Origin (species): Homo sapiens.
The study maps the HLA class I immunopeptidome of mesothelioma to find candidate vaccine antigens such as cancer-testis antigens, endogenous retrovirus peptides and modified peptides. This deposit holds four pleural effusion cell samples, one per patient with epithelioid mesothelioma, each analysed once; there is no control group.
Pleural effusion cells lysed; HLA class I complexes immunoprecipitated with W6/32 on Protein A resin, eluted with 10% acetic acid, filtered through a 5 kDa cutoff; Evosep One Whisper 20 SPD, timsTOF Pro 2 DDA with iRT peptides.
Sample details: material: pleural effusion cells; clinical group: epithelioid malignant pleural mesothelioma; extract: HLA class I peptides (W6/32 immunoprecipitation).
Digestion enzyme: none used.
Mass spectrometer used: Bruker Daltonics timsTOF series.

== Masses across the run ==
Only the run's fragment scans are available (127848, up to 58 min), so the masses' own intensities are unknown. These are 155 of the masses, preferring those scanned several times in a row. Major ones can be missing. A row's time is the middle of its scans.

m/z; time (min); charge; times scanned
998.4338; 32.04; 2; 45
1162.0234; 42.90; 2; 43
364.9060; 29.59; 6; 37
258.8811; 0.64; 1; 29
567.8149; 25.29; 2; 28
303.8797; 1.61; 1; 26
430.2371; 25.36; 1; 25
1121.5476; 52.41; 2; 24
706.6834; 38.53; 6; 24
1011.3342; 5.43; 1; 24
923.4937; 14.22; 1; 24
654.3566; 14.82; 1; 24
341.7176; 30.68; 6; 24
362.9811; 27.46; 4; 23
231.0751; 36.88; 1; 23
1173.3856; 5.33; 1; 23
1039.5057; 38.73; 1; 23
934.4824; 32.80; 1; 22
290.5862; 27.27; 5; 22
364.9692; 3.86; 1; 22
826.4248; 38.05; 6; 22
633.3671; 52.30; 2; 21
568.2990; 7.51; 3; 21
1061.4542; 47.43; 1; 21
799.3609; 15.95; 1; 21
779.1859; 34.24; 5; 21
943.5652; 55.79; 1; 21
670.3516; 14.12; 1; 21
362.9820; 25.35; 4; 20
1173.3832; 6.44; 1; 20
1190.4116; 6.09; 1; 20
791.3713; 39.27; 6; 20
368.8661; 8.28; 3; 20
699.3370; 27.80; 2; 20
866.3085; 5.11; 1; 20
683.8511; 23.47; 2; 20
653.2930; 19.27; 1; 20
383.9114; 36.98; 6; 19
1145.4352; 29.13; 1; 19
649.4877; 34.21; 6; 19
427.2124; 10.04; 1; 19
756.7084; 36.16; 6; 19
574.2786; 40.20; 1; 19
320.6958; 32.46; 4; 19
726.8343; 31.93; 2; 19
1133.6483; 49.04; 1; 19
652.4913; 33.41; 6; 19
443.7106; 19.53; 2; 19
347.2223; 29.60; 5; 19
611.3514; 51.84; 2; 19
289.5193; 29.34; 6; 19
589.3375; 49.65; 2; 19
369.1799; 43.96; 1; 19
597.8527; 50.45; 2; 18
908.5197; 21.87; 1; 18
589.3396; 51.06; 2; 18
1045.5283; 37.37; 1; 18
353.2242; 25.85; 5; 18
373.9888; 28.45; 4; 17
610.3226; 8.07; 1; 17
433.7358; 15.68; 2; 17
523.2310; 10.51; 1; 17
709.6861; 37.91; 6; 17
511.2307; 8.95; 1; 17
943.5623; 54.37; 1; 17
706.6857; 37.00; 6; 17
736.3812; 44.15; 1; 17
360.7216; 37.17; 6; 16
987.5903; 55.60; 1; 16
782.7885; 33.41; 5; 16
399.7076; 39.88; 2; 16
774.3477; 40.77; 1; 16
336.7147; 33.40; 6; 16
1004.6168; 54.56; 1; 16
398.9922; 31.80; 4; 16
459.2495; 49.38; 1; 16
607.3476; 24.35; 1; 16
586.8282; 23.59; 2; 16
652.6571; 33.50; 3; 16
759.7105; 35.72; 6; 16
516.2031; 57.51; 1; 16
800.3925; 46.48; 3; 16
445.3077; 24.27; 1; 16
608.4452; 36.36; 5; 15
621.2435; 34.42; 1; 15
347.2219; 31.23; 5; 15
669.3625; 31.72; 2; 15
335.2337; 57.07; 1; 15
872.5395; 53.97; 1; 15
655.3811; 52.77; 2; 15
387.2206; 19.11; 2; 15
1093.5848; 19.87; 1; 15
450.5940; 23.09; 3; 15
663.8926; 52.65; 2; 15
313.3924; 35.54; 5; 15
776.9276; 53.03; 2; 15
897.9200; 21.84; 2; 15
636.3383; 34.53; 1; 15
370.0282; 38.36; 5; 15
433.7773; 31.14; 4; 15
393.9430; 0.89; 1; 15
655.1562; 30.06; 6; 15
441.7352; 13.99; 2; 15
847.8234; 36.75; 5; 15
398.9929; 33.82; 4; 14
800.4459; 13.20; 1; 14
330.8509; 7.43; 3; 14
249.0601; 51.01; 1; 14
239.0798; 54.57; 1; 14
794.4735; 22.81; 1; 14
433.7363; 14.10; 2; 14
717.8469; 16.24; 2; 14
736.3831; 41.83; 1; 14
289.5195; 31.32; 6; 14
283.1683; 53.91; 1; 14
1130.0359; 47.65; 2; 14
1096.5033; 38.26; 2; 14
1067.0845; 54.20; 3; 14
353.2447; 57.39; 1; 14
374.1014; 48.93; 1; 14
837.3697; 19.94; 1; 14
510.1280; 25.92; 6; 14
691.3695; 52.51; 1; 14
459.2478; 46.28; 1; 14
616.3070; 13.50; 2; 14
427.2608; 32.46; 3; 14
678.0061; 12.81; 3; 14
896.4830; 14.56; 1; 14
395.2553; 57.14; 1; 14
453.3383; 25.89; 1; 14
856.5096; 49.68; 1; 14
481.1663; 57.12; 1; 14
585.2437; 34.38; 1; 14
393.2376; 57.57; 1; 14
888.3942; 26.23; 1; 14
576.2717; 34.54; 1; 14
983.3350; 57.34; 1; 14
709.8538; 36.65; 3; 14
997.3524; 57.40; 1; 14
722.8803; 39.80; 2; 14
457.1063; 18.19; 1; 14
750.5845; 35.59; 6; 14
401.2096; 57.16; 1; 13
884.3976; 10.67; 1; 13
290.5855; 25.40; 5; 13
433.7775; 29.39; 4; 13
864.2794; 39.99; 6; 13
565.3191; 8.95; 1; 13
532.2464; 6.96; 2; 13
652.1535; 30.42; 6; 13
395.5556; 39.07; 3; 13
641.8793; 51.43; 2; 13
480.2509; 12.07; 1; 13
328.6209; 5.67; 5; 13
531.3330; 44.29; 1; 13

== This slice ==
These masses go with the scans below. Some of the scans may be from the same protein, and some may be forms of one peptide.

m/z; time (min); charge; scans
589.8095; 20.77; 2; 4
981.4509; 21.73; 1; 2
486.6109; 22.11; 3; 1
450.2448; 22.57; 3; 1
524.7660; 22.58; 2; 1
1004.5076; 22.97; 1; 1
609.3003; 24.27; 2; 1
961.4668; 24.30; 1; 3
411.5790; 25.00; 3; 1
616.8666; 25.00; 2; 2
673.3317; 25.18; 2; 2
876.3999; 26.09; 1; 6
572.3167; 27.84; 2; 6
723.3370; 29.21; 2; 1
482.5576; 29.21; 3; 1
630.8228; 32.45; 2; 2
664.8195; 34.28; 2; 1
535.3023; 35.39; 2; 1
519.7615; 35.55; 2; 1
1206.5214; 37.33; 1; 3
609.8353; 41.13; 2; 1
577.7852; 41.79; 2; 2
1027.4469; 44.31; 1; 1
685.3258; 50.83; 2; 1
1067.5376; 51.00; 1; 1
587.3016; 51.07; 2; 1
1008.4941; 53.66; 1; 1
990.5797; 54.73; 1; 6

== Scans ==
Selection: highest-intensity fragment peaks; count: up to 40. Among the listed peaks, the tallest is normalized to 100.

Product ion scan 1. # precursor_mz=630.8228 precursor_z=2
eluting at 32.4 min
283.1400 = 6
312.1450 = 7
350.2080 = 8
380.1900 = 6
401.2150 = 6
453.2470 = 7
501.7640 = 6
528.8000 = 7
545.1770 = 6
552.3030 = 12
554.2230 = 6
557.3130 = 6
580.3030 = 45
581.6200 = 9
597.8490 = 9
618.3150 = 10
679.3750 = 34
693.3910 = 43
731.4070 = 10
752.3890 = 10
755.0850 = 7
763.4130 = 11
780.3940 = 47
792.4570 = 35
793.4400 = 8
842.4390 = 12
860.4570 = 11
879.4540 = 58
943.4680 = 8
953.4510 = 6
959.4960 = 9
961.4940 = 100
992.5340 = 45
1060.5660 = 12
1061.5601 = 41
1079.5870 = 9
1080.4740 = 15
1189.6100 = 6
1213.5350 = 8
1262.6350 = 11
Top candidate: AEVTELHVISY (prob. 0.99)
Source protein: E3 ubiquitin-protein ligase RNF213 (RNF213, Q63HN8)
Matched peaks:
ion	m/z
internal ELH	380.1900
b4	401.2150
y5	618.3150
y6	731.4070
a7	752.3890
b7	780.3940
y7-18	842.4390
y7	860.4570
b8	879.4540
y8-18	943.4680
y8	961.4940
b9	992.5340
y9	1060.5660
b10-18	1061.5601
b10	1079.5870
y10	1189.6100

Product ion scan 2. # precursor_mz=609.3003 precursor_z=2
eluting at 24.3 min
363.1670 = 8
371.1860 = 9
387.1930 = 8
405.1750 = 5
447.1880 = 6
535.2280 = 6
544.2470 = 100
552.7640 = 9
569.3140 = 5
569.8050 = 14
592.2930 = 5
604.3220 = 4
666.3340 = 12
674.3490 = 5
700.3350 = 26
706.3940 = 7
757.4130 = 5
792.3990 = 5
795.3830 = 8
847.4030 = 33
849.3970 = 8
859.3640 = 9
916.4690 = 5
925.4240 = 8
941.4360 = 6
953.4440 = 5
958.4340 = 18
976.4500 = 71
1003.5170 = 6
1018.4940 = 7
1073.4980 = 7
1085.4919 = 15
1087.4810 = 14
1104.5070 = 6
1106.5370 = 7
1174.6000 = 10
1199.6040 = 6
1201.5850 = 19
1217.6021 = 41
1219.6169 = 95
Top candidate: LQEFGVPHQY (prob. 0.99)
Source protein: Protein O-GlcNAcase (OGA, O60502)
Matched peaks:
ion	m/z
b3	371.1860
internal QEF	405.1750
y3	447.1880
y4	544.2470
y9(2+)	552.7640
b6	674.3490
y6	700.3350
y7	847.4030
y8-18	958.4340
y8	976.4500
b9-18	1018.4940
y9-17	1087.4810
y9	1104.5070

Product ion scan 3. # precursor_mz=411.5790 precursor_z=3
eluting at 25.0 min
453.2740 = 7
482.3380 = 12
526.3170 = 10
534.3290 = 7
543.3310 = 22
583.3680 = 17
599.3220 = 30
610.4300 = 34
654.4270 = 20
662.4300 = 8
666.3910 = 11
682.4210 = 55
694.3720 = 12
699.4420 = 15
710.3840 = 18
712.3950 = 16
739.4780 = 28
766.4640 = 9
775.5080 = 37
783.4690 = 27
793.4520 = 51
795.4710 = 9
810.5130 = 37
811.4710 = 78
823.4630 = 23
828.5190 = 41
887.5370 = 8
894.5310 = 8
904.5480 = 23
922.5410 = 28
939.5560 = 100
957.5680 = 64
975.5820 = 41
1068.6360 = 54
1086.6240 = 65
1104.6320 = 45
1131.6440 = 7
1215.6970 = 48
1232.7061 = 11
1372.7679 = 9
Top candidate: KEAELRLVKF (prob. 0.99)
Source protein: E3 ubiquitin-protein ligase RNF213 (RNF213, Q63HN8)
Matched peaks:
ion	m/z
internal LRLV	482.3380
b9(2+)	534.3290
y5	662.4300
b6-17	710.3840
y6	775.5080
b7-17	823.4630
y7-17	887.5370
y7	904.5480
b8-17	922.5410
b8	939.5560
y8-18	957.5680
y8	975.5820
y9-18	1086.6240
y9	1104.6320

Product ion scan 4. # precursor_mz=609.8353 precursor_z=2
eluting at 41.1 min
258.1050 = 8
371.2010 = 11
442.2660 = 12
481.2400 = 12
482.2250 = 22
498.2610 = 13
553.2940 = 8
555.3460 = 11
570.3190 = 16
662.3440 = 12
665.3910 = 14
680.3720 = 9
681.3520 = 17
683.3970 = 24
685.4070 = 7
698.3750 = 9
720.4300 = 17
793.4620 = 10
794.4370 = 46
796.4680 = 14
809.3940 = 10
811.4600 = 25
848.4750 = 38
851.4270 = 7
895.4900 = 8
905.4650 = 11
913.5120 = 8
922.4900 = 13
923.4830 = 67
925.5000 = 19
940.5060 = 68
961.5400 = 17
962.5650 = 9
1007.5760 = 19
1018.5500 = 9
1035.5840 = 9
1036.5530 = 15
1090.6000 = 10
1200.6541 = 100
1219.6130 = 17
Top candidate: QEIQKAIELF (prob. 0.99)
Source protein: Glycylpeptide N-tetradecanoyltransferase 1 (NMT1, P30419)
Matched peaks:
ion	m/z
b2	258.1050
internal KAIE	442.2660
b4-18	481.2400
b4-17	482.2250
b6-18	680.3720
b6-17	681.3520
b6	698.3750
y6	720.4300
b7-18	793.4620
b7-17	794.4370
b7	811.4600
y7	848.4750
b8-18	922.4900
b8-17	923.4830
b8	940.5060
b9-18	1035.5840
b9-17	1036.5530
y9	1090.6000

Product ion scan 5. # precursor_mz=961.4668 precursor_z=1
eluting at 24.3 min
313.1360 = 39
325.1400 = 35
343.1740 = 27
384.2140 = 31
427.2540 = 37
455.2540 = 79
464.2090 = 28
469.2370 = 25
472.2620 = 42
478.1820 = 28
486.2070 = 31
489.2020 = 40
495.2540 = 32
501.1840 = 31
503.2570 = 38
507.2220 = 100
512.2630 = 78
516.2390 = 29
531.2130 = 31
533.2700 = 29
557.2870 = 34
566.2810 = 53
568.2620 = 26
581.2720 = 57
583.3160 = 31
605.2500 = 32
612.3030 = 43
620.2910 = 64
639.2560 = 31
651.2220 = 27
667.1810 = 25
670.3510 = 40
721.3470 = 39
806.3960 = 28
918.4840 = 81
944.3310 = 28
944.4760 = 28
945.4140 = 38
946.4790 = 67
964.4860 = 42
Top candidate: AQAALQSSW (prob. 0.99)
Source protein: TAR DNA-binding protein 43 (TARDBP, Q13148)
Matched peaks:
ion	m/z
b4-17	325.1400
b5	455.2540
y4-18	489.2020
y4	507.2220
b6-17	566.2810
b6	583.3160
y5	620.2910
b7	670.3510
precursor-17	944.4760

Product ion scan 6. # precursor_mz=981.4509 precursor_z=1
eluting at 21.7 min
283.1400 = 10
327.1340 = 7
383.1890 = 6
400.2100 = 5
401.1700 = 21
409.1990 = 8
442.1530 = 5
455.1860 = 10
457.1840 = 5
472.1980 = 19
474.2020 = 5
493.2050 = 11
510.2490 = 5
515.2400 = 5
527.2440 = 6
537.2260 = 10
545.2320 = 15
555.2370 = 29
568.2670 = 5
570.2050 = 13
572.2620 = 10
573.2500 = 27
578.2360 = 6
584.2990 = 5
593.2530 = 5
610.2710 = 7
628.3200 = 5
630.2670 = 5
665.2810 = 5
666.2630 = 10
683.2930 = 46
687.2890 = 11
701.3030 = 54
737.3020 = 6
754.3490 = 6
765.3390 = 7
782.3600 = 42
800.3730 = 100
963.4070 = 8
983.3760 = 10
Top candidate: DIGDATQVY (prob. 0.99)
Source protein: tRNA-splicing endonuclease subunit Sen15 (TSEN15, Q8WW01)
Matched peaks:
ion	m/z
internal ATQV	400.2100
b4	401.1700
y3	409.1990
b5	472.1980
y4	510.2490
b6-18	555.2370
b6	573.2500
b7-18	683.2930
b7	701.3030
b8-18	782.3600
b8	800.3730

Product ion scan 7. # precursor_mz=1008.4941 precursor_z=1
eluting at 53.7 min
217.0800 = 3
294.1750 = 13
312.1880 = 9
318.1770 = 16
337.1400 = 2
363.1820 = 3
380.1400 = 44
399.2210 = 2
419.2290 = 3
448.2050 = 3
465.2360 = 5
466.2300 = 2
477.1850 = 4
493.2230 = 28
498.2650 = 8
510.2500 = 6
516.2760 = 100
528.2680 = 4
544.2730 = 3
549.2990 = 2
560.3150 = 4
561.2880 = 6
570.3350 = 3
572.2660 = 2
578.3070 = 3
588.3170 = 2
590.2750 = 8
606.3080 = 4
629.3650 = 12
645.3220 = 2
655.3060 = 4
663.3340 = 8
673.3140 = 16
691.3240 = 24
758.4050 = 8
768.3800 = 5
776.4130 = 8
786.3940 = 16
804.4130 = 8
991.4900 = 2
Top candidate: SEYLPTLW (prob. 0.99)
Source protein: BOS complex subunit NOMO1 (NOMO1, Q15155) (or a close relative)
Matched peaks:
ion	m/z
b2	217.0800
internal LPT-18	294.1750
internal LPT	312.1880
y2	318.1770
b3	380.1400
y3	419.2290
a4	465.2360
b4	493.2230
y4-18	498.2650
y4	516.2760
b5-18	572.2660
b5	590.2750
y5	629.3650
a6	663.3340
b6-18	673.3140
b6	691.3240
a7	776.4130
b7-18	786.3940
b7	804.4130

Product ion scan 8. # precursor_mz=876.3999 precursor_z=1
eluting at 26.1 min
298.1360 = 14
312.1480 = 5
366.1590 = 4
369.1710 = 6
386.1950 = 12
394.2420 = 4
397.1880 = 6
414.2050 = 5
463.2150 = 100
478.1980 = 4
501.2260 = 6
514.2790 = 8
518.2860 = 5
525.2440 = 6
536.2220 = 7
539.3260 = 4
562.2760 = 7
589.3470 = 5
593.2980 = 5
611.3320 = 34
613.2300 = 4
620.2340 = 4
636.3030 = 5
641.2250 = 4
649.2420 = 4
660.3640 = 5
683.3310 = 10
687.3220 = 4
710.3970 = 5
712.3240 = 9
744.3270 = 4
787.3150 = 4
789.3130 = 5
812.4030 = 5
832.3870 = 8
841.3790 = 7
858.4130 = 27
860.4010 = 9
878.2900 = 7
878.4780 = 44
Top candidate: GEAGVPAEF (prob. 0.90)
Source protein: Filamin-B (FLNB, O75369)
Matched peaks:
ion	m/z
internal PAE	298.1360
y3	366.1590
b5	414.2050
y4	463.2150
y5	562.2760
precursor-18	858.4130

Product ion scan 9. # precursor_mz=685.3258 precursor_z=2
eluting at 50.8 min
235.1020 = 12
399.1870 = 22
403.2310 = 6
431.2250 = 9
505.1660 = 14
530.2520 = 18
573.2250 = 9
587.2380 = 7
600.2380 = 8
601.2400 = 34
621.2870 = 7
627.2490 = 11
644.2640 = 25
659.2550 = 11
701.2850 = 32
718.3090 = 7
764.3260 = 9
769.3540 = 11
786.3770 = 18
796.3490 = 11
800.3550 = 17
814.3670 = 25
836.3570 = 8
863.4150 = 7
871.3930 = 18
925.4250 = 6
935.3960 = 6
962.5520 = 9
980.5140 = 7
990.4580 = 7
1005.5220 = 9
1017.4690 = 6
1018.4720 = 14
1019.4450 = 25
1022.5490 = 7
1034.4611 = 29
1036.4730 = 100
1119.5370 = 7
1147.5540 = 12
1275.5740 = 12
Top candidate: AYVPVSDMNGLGF (prob. 0.99)
Source protein: Filamin-B (FLNB, O75369)
Matched peaks:
ion	m/z
b2	235.1020
internal PVSD	399.1870
a4	403.2310
b4	431.2250
y6-17	621.2870
internal PVSDMN	644.2640
b8	863.4150
b10-17	1017.4690
y10-18	1018.4720
y10-17	1019.4450
b10	1034.4611
y10	1036.4730
a11	1119.5370
b11	1147.5540

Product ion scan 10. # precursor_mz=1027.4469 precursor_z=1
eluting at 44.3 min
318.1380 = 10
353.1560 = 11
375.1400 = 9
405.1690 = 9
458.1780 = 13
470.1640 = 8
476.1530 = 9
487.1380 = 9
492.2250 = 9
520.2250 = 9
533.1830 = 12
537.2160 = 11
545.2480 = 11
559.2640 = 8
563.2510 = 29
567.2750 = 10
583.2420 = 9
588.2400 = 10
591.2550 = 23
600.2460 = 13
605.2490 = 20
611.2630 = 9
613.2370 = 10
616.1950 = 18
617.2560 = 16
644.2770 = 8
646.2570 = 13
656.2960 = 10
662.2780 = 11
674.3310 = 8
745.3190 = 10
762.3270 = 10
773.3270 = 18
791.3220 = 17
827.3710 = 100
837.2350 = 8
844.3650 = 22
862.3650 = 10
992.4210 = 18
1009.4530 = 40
Top candidate: AEPYGSWAF (prob. 0.99)
Source protein: Thiol S-methyltransferase TMT1B (TMT1B, Q6UX53)
Matched peaks:
ion	m/z
internal PYG	318.1380
internal PYGS	405.1690
y4-18	492.2250
y5	567.2750
internal PYGSW	591.2550
b6	605.2490
internal PYGSWA	662.2780
b7-18	773.3270
b7	791.3220
y7	827.3710
b8-18	844.3650
b8	862.3650
precursor-18	1009.4530

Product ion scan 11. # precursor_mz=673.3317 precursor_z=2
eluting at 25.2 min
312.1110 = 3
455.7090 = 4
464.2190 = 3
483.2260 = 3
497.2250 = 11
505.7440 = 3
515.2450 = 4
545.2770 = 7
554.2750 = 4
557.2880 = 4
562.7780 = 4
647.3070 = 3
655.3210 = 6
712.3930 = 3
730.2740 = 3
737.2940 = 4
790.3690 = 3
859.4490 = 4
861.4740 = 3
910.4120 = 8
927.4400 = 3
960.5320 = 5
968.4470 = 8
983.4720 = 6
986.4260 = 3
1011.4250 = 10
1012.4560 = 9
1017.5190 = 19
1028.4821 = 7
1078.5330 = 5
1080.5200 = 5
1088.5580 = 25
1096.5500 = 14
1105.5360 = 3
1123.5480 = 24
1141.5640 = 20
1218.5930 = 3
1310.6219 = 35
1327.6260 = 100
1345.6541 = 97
Top candidate: QEAGTFRHTLW (prob. 0.99)
Source protein: E3 ubiquitin-protein ligase RNF213 (RNF213, Q63HN8)
Matched peaks:
ion	m/z
b3-17	312.1110
b8-17(2+)	455.7090
b8(2+)	464.2190
b9-18(2+)	505.7440
b10-17(2+)	562.7780
y5	712.3930
b7	790.3690
y6	859.4490
b8-17	910.4120
b8	927.4400
y8	1017.5190
b9	1028.4821
y9	1088.5580
b10-18	1123.5480
b10	1141.5640
precursor	1345.6541

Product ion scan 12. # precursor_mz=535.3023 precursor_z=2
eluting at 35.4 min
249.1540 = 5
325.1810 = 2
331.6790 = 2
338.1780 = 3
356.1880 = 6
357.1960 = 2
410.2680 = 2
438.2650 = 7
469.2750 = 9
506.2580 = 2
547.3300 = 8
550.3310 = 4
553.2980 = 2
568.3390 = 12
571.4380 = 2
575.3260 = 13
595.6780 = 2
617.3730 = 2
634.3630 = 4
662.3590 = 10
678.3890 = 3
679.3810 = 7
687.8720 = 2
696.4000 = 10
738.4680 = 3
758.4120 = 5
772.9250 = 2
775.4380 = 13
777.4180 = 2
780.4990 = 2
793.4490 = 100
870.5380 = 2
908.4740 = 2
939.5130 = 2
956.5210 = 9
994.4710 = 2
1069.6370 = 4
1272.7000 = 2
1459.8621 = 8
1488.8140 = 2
Top candidate: IYPQVLHSL (prob. 0.99)
Source protein: E3 ubiquitin-protein ligase RNF213 (RNF213, Q63HN8)
Matched peaks:
ion	m/z
a2	249.1540
internal PQV	325.1810
y3-18	338.1780
y3	356.1880
y3+i	357.1960
internal PQVL	438.2650
y4	469.2750
y5-18	550.3310
y5	568.3390
internal PQVLH	575.3260
internal PQVLHS	662.3590
y6-18	678.3890
y6-17	679.3810
y6	696.4000
y7-18	775.4380
y7	793.4490
y8	956.5210

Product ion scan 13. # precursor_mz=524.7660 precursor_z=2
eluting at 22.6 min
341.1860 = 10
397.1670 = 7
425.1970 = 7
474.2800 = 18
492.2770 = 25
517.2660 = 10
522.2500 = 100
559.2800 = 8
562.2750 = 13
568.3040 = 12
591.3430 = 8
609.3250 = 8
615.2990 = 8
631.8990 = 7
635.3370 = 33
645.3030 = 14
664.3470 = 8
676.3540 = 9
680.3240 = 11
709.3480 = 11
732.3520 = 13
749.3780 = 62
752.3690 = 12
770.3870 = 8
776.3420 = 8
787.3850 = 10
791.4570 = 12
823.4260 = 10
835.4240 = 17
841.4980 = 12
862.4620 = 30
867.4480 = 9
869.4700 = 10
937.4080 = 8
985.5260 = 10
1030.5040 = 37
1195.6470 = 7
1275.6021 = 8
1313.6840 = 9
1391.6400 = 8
Top candidate: GEINLPKDY (prob. 0.99)
Source protein: E3 ubiquitin-protein ligase RNF213 (RNF213, Q63HN8)
Matched peaks:
ion	m/z
b4-17	397.1670
y3	425.1970
y4	522.2500
y5	635.3370
y6-17	732.3520
y6	749.3780
y7	862.4620
b8	867.4480

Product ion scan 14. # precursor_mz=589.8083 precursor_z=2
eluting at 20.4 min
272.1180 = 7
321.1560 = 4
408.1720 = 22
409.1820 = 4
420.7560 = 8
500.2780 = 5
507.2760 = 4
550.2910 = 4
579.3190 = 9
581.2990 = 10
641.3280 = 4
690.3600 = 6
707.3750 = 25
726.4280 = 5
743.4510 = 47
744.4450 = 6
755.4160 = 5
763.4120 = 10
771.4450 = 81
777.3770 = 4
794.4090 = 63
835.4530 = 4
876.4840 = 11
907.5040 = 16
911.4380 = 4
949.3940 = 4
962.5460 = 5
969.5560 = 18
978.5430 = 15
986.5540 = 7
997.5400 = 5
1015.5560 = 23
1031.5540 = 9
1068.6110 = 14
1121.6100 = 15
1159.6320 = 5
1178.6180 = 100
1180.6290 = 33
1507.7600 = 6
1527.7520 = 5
Top candidate: AEALSQAVARY (prob. 0.99)
Source protein: Stalled ribosome sensor GCN1 (GCN1, Q92616)
Matched peaks:
ion	m/z
b3	272.1180
y2-17	321.1560
y5	579.3190
precursor-17(2+)	581.2990
y6-17	690.3600
y6	707.3750
y7-17	777.3770
y7	794.4090
y8	907.5040
y9	978.5430
b10	997.5400
precursor	1178.6180

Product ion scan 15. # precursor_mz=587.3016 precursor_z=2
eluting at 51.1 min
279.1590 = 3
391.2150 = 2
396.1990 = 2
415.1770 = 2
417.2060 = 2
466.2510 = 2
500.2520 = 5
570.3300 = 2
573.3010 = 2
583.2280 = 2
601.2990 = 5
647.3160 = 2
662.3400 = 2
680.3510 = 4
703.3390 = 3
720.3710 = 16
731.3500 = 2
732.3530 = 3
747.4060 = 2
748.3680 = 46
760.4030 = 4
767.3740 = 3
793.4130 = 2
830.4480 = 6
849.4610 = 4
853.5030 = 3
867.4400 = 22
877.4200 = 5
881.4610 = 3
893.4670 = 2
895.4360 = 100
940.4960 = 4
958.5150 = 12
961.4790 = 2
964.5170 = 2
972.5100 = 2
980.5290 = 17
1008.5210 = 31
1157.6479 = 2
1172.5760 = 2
Top candidate: SQQRTFFLF (prob. 0.99)
Source protein: Spermatogenesis-associated protein 13 (SPATA13, Q96N96)
Matched peaks:
ion	m/z
b4	500.2520
y4	573.3010
b5	601.2990
a6	720.3710
b6-17	731.3500
b6	748.3680
y6	830.4480
a7	867.4400
b7-18	877.4200
b7	895.4360
y7-18	940.4960
y7	958.5150
a8	980.5290
b8	1008.5210

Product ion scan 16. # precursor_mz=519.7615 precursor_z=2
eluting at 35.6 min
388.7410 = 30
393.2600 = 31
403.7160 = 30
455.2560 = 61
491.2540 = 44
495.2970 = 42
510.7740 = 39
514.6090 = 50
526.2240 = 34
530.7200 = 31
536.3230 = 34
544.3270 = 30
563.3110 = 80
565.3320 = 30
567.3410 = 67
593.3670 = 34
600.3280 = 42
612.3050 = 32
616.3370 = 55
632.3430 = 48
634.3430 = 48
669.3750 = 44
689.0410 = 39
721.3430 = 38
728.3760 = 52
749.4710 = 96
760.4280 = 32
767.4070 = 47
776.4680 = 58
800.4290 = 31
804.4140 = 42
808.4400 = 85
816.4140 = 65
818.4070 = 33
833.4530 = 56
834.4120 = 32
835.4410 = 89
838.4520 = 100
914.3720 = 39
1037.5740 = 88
Top candidate: AEAKLSSFW (prob. 0.90)
Source protein: Stalled ribosome sensor GCN1 (GCN1, Q92616)
Matched peaks:
ion	m/z
b5-18	495.2970
precursor-18(2+)	510.7740
y4	526.2240
b6	600.3280
b7-18	669.3750
y6	767.4070
b8-18	816.4140
b8	834.4120
y7	838.4520

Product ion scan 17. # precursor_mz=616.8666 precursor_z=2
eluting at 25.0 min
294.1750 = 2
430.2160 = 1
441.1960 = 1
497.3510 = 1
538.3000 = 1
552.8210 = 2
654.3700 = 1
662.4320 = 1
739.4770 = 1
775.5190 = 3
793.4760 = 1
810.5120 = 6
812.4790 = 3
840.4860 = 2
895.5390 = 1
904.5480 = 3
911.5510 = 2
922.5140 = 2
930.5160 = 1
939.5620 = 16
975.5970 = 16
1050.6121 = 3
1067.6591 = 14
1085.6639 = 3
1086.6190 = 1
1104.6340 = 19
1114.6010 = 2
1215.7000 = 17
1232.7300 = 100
Same neutral mass as scan 3, in a different charge state and at about the same time. Recurring here: that scan's b8, y5, y6, y7, y8 and y9.
Top candidate: KEAELRLVKF (prob. 0.99)
Source protein: E3 ubiquitin-protein ligase RNF213 (RNF213, Q63HN8)
Matched peaks:
ion	m/z
y2	294.1750
b4-17	441.1960
internal RLVK	497.3510
y9(2+)	552.8210
y5	662.4320
y6	775.5190
b7	840.4860
y7	904.5480
a8	911.5510
b8-17	922.5140
b8	939.5620
y8	975.5970
b9-17	1050.6121
b9	1067.6591
y9-18	1086.6190
y9	1104.6340
precursor	1232.7300

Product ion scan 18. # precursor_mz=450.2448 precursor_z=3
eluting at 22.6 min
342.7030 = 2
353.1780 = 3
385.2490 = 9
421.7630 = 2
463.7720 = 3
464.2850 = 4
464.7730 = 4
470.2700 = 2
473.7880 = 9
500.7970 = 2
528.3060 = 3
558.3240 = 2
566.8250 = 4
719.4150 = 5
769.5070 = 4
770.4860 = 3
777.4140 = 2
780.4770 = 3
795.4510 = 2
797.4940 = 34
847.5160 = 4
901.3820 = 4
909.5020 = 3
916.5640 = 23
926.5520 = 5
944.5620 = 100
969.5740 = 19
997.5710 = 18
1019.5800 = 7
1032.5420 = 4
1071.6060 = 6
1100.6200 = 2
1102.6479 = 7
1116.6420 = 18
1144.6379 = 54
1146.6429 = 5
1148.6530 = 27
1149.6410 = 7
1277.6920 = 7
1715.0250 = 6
Top candidate: AEPKRKSSLFW (prob. 0.99)
Source protein: Spermatogenesis-associated protein 13 (SPATA13, Q96N96)
Matched peaks:
ion	m/z
a9	969.5740
b9	997.5710
a10	1116.6420
b10	1144.6379
y9	1148.6530
y9+i	1149.6410
y10	1277.6920

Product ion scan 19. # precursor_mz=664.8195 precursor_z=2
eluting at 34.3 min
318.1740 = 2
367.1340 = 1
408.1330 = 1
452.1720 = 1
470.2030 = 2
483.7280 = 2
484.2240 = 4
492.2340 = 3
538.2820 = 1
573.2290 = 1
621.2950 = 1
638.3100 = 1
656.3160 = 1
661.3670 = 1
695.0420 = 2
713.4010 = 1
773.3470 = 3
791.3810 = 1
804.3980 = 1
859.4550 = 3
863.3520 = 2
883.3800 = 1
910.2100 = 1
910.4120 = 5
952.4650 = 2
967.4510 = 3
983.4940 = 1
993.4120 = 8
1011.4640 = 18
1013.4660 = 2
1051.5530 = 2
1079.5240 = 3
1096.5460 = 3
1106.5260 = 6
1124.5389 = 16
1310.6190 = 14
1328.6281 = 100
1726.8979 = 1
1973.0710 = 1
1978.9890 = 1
Against scan 11, this peptide measures about 17.02 Da lighter. Shared peaks include scan 11's y6. Moved by the same mass: that scan's b7 to 773.3470, b8 to 910.4120, b9 to 1011.4640, b10 to 1124.5389.
Top candidate: [Gln->pyro-Glu]-QEAGTFRHTLW (prob. 0.99)
Source protein: E3 ubiquitin-protein ligase RNF213 (RNF213, Q63HN8)
Matched peaks:
ion	m/z
y2	318.1740
b5-18	452.1720
y4-18	538.2820
precursor-17(2+)	656.3160
b7	773.3470
y6	859.4550
b8	910.4120
b9	1011.4640
a10	1096.5460
b10-18	1106.5260
b10	1124.5389
precursor	1328.6281

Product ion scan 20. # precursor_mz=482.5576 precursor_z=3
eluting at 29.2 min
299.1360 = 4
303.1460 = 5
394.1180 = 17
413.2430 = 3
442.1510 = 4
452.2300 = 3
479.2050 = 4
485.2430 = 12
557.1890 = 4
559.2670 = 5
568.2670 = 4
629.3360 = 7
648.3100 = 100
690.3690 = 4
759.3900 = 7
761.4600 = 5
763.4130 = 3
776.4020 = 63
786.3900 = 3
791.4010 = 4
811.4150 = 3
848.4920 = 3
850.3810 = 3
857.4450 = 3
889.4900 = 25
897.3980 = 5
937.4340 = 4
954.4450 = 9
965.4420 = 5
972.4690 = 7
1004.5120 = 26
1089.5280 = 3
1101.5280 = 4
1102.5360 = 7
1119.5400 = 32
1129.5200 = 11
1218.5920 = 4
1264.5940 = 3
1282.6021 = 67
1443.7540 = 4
Top candidate: YYDDLKYRYF (prob. 0.99)
Source protein: CMP-N-acetylneuraminate-poly-alpha-2,8-sialyltransferase (ST8SIA4, Q92187)
Matched peaks:
ion	m/z
a2	299.1360
internal YDD	394.1180
b3	442.1510
y3	485.2430
b4	557.1890
b8(2+)	559.2670
y4	648.3100
y5-17	759.3900
y5	776.4020
y6	889.4900
y7	1004.5120
y8-18	1101.5280
y8	1119.5400
y9-18	1264.5940
y9	1282.6021

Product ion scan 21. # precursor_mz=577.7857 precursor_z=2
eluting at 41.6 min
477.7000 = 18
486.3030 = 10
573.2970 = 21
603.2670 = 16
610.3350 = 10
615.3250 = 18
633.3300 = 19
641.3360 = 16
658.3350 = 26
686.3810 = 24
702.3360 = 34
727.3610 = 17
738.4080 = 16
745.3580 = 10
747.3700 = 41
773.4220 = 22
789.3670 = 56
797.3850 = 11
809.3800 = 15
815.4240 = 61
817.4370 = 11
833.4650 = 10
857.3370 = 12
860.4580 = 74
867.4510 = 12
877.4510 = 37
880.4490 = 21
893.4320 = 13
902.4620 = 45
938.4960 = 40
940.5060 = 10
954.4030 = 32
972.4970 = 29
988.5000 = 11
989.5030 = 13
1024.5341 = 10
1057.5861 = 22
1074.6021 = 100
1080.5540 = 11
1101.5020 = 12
Top candidate: SEAEKIMLSF (prob. 0.99)
Source protein: Protein O-GlcNAcase (OGA, O60502)
Matched peaks:
ion	m/z
internal KIML	486.3030
y5	610.3350
b6-17	641.3360
b6	658.3350
y6	738.4080
b7	789.3670
y7	867.4510
b8	902.4620
y8	938.4960
b9-17	972.4970
b9	989.5030

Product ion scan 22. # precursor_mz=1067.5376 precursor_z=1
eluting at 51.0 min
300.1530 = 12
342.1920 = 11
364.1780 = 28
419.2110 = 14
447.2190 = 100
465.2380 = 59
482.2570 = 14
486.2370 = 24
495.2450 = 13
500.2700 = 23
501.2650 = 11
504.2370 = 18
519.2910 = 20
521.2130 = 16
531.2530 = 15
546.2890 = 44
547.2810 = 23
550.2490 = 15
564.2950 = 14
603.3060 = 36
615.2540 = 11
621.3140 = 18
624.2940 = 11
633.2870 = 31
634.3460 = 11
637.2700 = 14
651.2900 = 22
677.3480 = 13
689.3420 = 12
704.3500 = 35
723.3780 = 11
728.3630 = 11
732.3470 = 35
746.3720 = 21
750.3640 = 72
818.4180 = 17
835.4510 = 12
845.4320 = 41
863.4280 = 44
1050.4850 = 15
Top candidate: TYVTVGELW (prob. 0.99)
Source protein: Cationic amino acid transporter 2 (SLC7A2, P52569)
Matched peaks:
ion	m/z
internal GEL	300.1530
b3	364.1780
y3	447.2190
b4	465.2380
y4-18	486.2370
y4	504.2370
b5-18	546.2890
b5	564.2950
y5	603.3060
b6	621.3140
y6	704.3500
b7-18	732.3470
b7	750.3640
a8	835.4510
b8-18	845.4320
b8	863.4280
precursor-17	1050.4850

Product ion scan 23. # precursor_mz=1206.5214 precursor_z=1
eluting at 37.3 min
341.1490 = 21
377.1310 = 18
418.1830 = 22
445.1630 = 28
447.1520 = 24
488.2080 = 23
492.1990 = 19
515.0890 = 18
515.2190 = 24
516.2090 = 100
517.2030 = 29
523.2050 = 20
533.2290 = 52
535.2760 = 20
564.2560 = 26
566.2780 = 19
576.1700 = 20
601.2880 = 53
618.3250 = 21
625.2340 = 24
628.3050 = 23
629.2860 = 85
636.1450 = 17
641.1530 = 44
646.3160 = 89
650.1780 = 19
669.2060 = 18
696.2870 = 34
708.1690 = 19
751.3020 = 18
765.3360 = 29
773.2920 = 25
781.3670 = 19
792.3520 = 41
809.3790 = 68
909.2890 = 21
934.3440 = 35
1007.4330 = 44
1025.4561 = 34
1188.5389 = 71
Top candidate: QEGFAIYSEY (prob. 0.90)
Source protein: Spermatogenesis-associated protein 13 (SPATA13, Q96N96)
Matched peaks:
ion	m/z
b5-18	515.2190
b5-17	516.2090
b5	533.2290
a6	618.3250
b6-18	628.3050
b6-17	629.2860
b6	646.3160
b7-17	792.3520
b7	809.3790
b9-18	1007.4330
b9	1025.4561
precursor-18	1188.5389

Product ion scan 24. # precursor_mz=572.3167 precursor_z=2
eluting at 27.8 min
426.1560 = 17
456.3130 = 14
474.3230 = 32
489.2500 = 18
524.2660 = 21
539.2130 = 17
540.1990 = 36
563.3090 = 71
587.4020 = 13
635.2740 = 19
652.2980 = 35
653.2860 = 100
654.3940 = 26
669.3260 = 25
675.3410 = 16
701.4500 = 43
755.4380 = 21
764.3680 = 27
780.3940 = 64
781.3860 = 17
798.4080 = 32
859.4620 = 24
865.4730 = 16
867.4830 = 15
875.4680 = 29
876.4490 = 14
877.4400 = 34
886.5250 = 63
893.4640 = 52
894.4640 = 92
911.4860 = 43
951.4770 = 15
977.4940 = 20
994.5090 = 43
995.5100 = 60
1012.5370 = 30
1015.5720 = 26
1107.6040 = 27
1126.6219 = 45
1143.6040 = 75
Top candidate: QEGQNLKITI (prob. 0.99)
Source protein: BOS complex subunit NOMO1 (NOMO1, Q15155) (or a close relative)
Matched peaks:
ion	m/z
b4-17	426.1560
y4-18	456.3130
y4	474.3230
b5-18	539.2130
b5-17	540.1990
precursor-18(2+)	563.3090
y5	587.4020
b6-18	652.2980
b6-17	653.2860
y6	701.4500
b7-18	780.3940
b7-17	781.3860
b7	798.4080
y8	886.5250
b8-18	893.4640
b8-17	894.4640
b8	911.4860
b9-18	994.5090
b9-17	995.5100
b9	1012.5370
y9	1015.5720

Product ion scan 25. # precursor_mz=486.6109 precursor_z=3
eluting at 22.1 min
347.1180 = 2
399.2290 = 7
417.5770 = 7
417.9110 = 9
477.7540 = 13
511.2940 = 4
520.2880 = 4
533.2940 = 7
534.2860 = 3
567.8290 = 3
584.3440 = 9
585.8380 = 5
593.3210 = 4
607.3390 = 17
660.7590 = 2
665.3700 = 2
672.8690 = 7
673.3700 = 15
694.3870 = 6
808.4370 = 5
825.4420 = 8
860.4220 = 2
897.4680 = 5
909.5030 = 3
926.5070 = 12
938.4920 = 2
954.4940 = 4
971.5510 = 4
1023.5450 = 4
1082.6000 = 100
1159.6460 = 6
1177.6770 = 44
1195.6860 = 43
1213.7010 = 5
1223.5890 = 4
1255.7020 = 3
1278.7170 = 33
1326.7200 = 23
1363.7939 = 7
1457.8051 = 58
Top candidate: no reliable match

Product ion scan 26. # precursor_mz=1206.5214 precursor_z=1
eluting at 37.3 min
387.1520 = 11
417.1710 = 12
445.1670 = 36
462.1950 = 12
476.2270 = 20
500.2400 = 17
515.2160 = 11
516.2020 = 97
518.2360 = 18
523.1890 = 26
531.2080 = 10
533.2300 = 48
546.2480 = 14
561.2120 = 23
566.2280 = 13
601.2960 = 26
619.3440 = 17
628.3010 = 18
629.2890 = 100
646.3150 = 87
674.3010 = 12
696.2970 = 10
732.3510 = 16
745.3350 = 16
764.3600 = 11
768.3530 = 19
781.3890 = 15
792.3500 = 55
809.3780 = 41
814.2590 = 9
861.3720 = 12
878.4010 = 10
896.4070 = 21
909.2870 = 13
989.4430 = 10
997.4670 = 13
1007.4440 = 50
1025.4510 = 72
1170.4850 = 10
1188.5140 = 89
The same precursor as scan 23 and at about the same time. Shared peaks include that scan's b5, b6, b7 and b9.
Top candidate: QEGFAIYSEY (prob. 0.99)
Source protein: Spermatogenesis-associated protein 13 (SPATA13, Q96N96)
Matched peaks:
ion	m/z
b4	462.1950
b5-18	515.2160
b5-17	516.2020
b5	533.2300
y4	561.2120
b6-18	628.3010
b6-17	629.2890
b6	646.3150
y5	674.3010
y6	745.3350
a7	781.3890
b7-17	792.3500
b7	809.3780
b8-18	878.4010
b8	896.4070
a9	997.4670
b9-18	1007.4440
b9	1025.4510
precursor-18	1188.5140

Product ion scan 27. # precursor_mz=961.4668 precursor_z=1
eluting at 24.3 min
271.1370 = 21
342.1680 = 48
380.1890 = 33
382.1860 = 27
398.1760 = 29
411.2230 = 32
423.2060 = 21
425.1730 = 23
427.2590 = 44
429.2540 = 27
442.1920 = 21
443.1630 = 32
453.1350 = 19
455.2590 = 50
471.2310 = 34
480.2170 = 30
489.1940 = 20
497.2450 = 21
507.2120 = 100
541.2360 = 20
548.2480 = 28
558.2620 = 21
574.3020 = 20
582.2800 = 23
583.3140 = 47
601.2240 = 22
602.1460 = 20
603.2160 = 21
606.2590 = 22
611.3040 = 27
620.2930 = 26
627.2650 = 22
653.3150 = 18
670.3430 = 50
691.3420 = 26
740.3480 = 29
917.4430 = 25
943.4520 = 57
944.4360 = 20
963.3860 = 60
The same precursor as scan 5 and at about the same time. The peaks in common include that scan's b5, b6, b7, y4 and y5.
Top candidate: AQAALQSSW (prob. 0.99)
Source protein: TAR DNA-binding protein 43 (TARDBP, Q13148)
Matched peaks:
ion	m/z
b3	271.1370
b4	342.1680
a5	427.2590
b5	455.2590
y4-18	489.1940
y4	507.2120
b6	583.3140
y5	620.2930
b7-17	653.3150
b7	670.3430
y6	691.3420
b8-17	740.3480
precursor-18	943.4520
precursor-17	944.4360

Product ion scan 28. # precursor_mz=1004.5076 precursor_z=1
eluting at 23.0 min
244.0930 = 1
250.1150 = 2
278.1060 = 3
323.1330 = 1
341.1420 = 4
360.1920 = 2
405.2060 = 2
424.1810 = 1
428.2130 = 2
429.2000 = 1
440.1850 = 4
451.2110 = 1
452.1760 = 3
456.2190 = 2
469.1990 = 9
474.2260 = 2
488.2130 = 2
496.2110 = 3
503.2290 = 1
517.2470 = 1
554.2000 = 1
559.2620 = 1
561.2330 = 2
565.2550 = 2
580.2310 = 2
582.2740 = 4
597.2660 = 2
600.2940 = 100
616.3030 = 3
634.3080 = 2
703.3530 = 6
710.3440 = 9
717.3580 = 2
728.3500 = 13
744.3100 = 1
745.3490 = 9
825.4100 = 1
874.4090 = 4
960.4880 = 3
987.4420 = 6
Top candidate: YLQPGGEQL (prob. 0.99)
Source protein: Spermatogenesis-associated protein 13 (SPATA13, Q96N96)
Matched peaks:
ion	m/z
internal GGE	244.0930
internal PGGE	341.1420
b3	405.2060
y4-18	428.2130
y4-17	429.2000
internal PGGEQ	469.1990
y5	503.2290
y6-18	582.2740
y6	600.2940
b6	616.3030
y7-18	710.3440
a7	717.3580
y7	728.3500
b7	745.3490
precursor-17	987.4420

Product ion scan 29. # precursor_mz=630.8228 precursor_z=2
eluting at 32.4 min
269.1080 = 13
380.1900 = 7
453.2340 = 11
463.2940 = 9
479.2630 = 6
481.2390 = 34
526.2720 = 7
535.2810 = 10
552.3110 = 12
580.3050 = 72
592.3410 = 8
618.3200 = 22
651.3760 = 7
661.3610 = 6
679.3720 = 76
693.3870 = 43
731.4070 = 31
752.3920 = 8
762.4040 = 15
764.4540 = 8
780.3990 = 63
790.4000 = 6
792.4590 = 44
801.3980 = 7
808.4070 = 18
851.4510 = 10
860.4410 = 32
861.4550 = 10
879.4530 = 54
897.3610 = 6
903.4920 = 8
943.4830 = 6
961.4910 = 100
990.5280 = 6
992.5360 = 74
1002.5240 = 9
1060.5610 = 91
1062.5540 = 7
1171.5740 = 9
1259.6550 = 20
Same precursor as scan 1 and at about the same time. Shared peaks include that scan's b7, b8, b9, y5, y6, y7, y8 and y9.
Top candidate: AEVTELHVISY (prob. 0.99)
Source protein: E3 ubiquitin-protein ligase RNF213 (RNF213, Q63HN8)
Matched peaks:
ion	m/z
y2	269.1080
internal ELH	380.1900
internal LHVI	463.2940
internal ELHV	479.2630
internal TELH	481.2390
y5	618.3200
y6	731.4070
a7	752.3920
b7	780.3990
a8	851.4510
y7	860.4410
b8-18	861.4550
b8	879.4530
y8-18	943.4830
y8	961.4910
b9	992.5360
y9	1060.5610
y10-18	1171.5740

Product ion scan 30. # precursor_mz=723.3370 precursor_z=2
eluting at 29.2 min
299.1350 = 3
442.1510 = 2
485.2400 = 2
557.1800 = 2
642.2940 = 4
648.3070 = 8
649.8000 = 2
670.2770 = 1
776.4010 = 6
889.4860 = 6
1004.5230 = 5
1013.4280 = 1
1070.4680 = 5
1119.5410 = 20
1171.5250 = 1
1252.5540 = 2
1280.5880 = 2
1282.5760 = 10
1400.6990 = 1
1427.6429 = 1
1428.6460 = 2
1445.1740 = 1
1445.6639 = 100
Same neutral mass as scan 20, in a different charge state and at about the same time. Shared peaks include scan 20's b4, y3, y4, y5, y6, y7, y8 and y9.
Top candidate: YYDDLKYRYF (prob. 0.99)
Source protein: CMP-N-acetylneuraminate-poly-alpha-2,8-sialyltransferase (ST8SIA4, Q92187)
Matched peaks:
ion	m/z
a2	299.1350
b3	442.1510
y3	485.2400
b4	557.1800
y4	648.3070
b5	670.2770
y5	776.4010
y6	889.4860
y7	1004.5230
y8	1119.5410
b9	1280.5880
y9	1282.5760
precursor	1445.6639

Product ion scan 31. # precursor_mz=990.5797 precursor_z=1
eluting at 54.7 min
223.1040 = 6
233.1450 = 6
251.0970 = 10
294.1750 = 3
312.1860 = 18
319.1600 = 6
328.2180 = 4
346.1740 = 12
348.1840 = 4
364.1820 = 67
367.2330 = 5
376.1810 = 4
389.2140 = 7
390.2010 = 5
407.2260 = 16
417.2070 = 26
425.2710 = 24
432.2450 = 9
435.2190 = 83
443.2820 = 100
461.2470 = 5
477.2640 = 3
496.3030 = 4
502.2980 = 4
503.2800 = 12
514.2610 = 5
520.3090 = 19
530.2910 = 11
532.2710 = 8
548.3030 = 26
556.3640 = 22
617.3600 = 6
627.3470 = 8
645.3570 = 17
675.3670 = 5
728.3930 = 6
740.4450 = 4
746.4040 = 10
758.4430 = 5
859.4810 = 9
Top candidate: SYIALPLTL (prob. 0.99)
Source protein: BOS complex subunit NOMO1 (NOMO1, Q15155) (or a close relative)
Matched peaks:
ion	m/z
a2	223.1040
y2	233.1450
b2	251.0970
internal PLT-18	294.1750
internal PLT	312.1860
y3-18	328.2180
internal YIA	348.1840
b3	364.1820
a4	407.2260
b4-18	417.2070
y4-18	425.2710
b4	435.2190
y4	443.2820
a5	520.3090
b5-18	530.2910
b5	548.3030
y5	556.3640
a6	617.3600
b6-18	627.3470
b6	645.3570
b7	758.4430
b8	859.4810

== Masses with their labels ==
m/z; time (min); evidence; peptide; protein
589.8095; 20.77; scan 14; AEALSQAVARY; GCN1
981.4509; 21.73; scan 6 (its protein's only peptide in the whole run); DIGDATQVY; TSEN15 (rests on one peptide)
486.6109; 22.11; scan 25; unlabelled; -
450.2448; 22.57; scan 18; AEPKRKSSLFW; SPATA13
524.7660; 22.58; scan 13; GEINLPKDY; RNF213
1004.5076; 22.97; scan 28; YLQPGGEQL; SPATA13
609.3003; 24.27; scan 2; LQEFGVPHQY; OGA
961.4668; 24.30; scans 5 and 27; AQAALQSSW; TARDBP
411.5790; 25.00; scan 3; KEAELRLVKF; RNF213
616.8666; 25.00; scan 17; KEAELRLVKF; RNF213
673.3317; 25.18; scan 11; QEAGTFRHTLW; RNF213
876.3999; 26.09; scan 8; GEAGVPAEF; FLNB
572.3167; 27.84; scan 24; QEGQNLKITI; NOMO1 (or a close relative)
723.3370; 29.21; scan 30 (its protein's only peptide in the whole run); YYDDLKYRYF; ST8SIA4 (rests on one peptide)
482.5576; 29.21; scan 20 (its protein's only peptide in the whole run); YYDDLKYRYF; ST8SIA4 (rests on one peptide)
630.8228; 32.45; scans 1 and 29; AEVTELHVISY; RNF213
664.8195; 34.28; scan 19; [Gln->pyro-Glu]-QEAGTFRHTLW; RNF213
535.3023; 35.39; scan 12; IYPQVLHSL; RNF213
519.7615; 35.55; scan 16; AEAKLSSFW; GCN1
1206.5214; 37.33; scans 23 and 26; QEGFAIYSEY; SPATA13
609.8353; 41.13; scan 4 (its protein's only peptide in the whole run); QEIQKAIELF; NMT1 (rests on one peptide)
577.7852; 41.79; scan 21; SEAEKIMLSF; OGA
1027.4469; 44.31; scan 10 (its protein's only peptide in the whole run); AEPYGSWAF; TMT1B (rests on one peptide)
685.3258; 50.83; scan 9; AYVPVSDMNGLGF; FLNB
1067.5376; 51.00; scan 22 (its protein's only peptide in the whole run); TYVTVGELW; SLC7A2 (rests on one peptide)
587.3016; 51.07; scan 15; SQQRTFFLF; SPATA13
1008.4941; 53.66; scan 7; SEYLPTLW; NOMO1 (or a close relative)
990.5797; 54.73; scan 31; SYIALPLTL; NOMO1 (or a close relative)

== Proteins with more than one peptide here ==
- Scans 1, 3, 11, 12, 13, 17, 19 and 29: 5 peptides of E3 ubiquitin-protein ligase RNF213 (RNF213, Q63HN8). These scans cover residues 3615-3625, 3834-3842, 4774-4783, 4847-4855 and 4913-4923 of its 5207 residues.
- Scans 2 and 21: 2 peptides of Protein O-GlcNAcase (OGA, O60502). These scans cover residues 388-397 and 815-824 of its 916 residues.
- Scans 7, 24 and 31: 3 peptides of BOS complex subunit NOMO1 (NOMO1, Q15155). These scans cover residues 945-954, 1067-1074 and 1160-1168 of its 1222 residues. Each could also come from a close relative.
- Scans 8 and 9: 2 peptides of Filamin-B (FLNB, O75369). These scans cover residues 1732-1744 and 2206-2214 of its 2602 residues.
- Scans 14 and 16: 2 peptides of Stalled ribosome sensor GCN1 (GCN1, Q92616). These scans cover residues 506-514 and 1180-1190 of its 2671 residues.
- Scans 15, 18, 23, 26 and 28: 4 peptides of Spermatogenesis-associated protein 13 (SPATA13, Q96N96). These scans cover residues 130-138, 325-334, 471-479 and 631-641 of its 652 residues.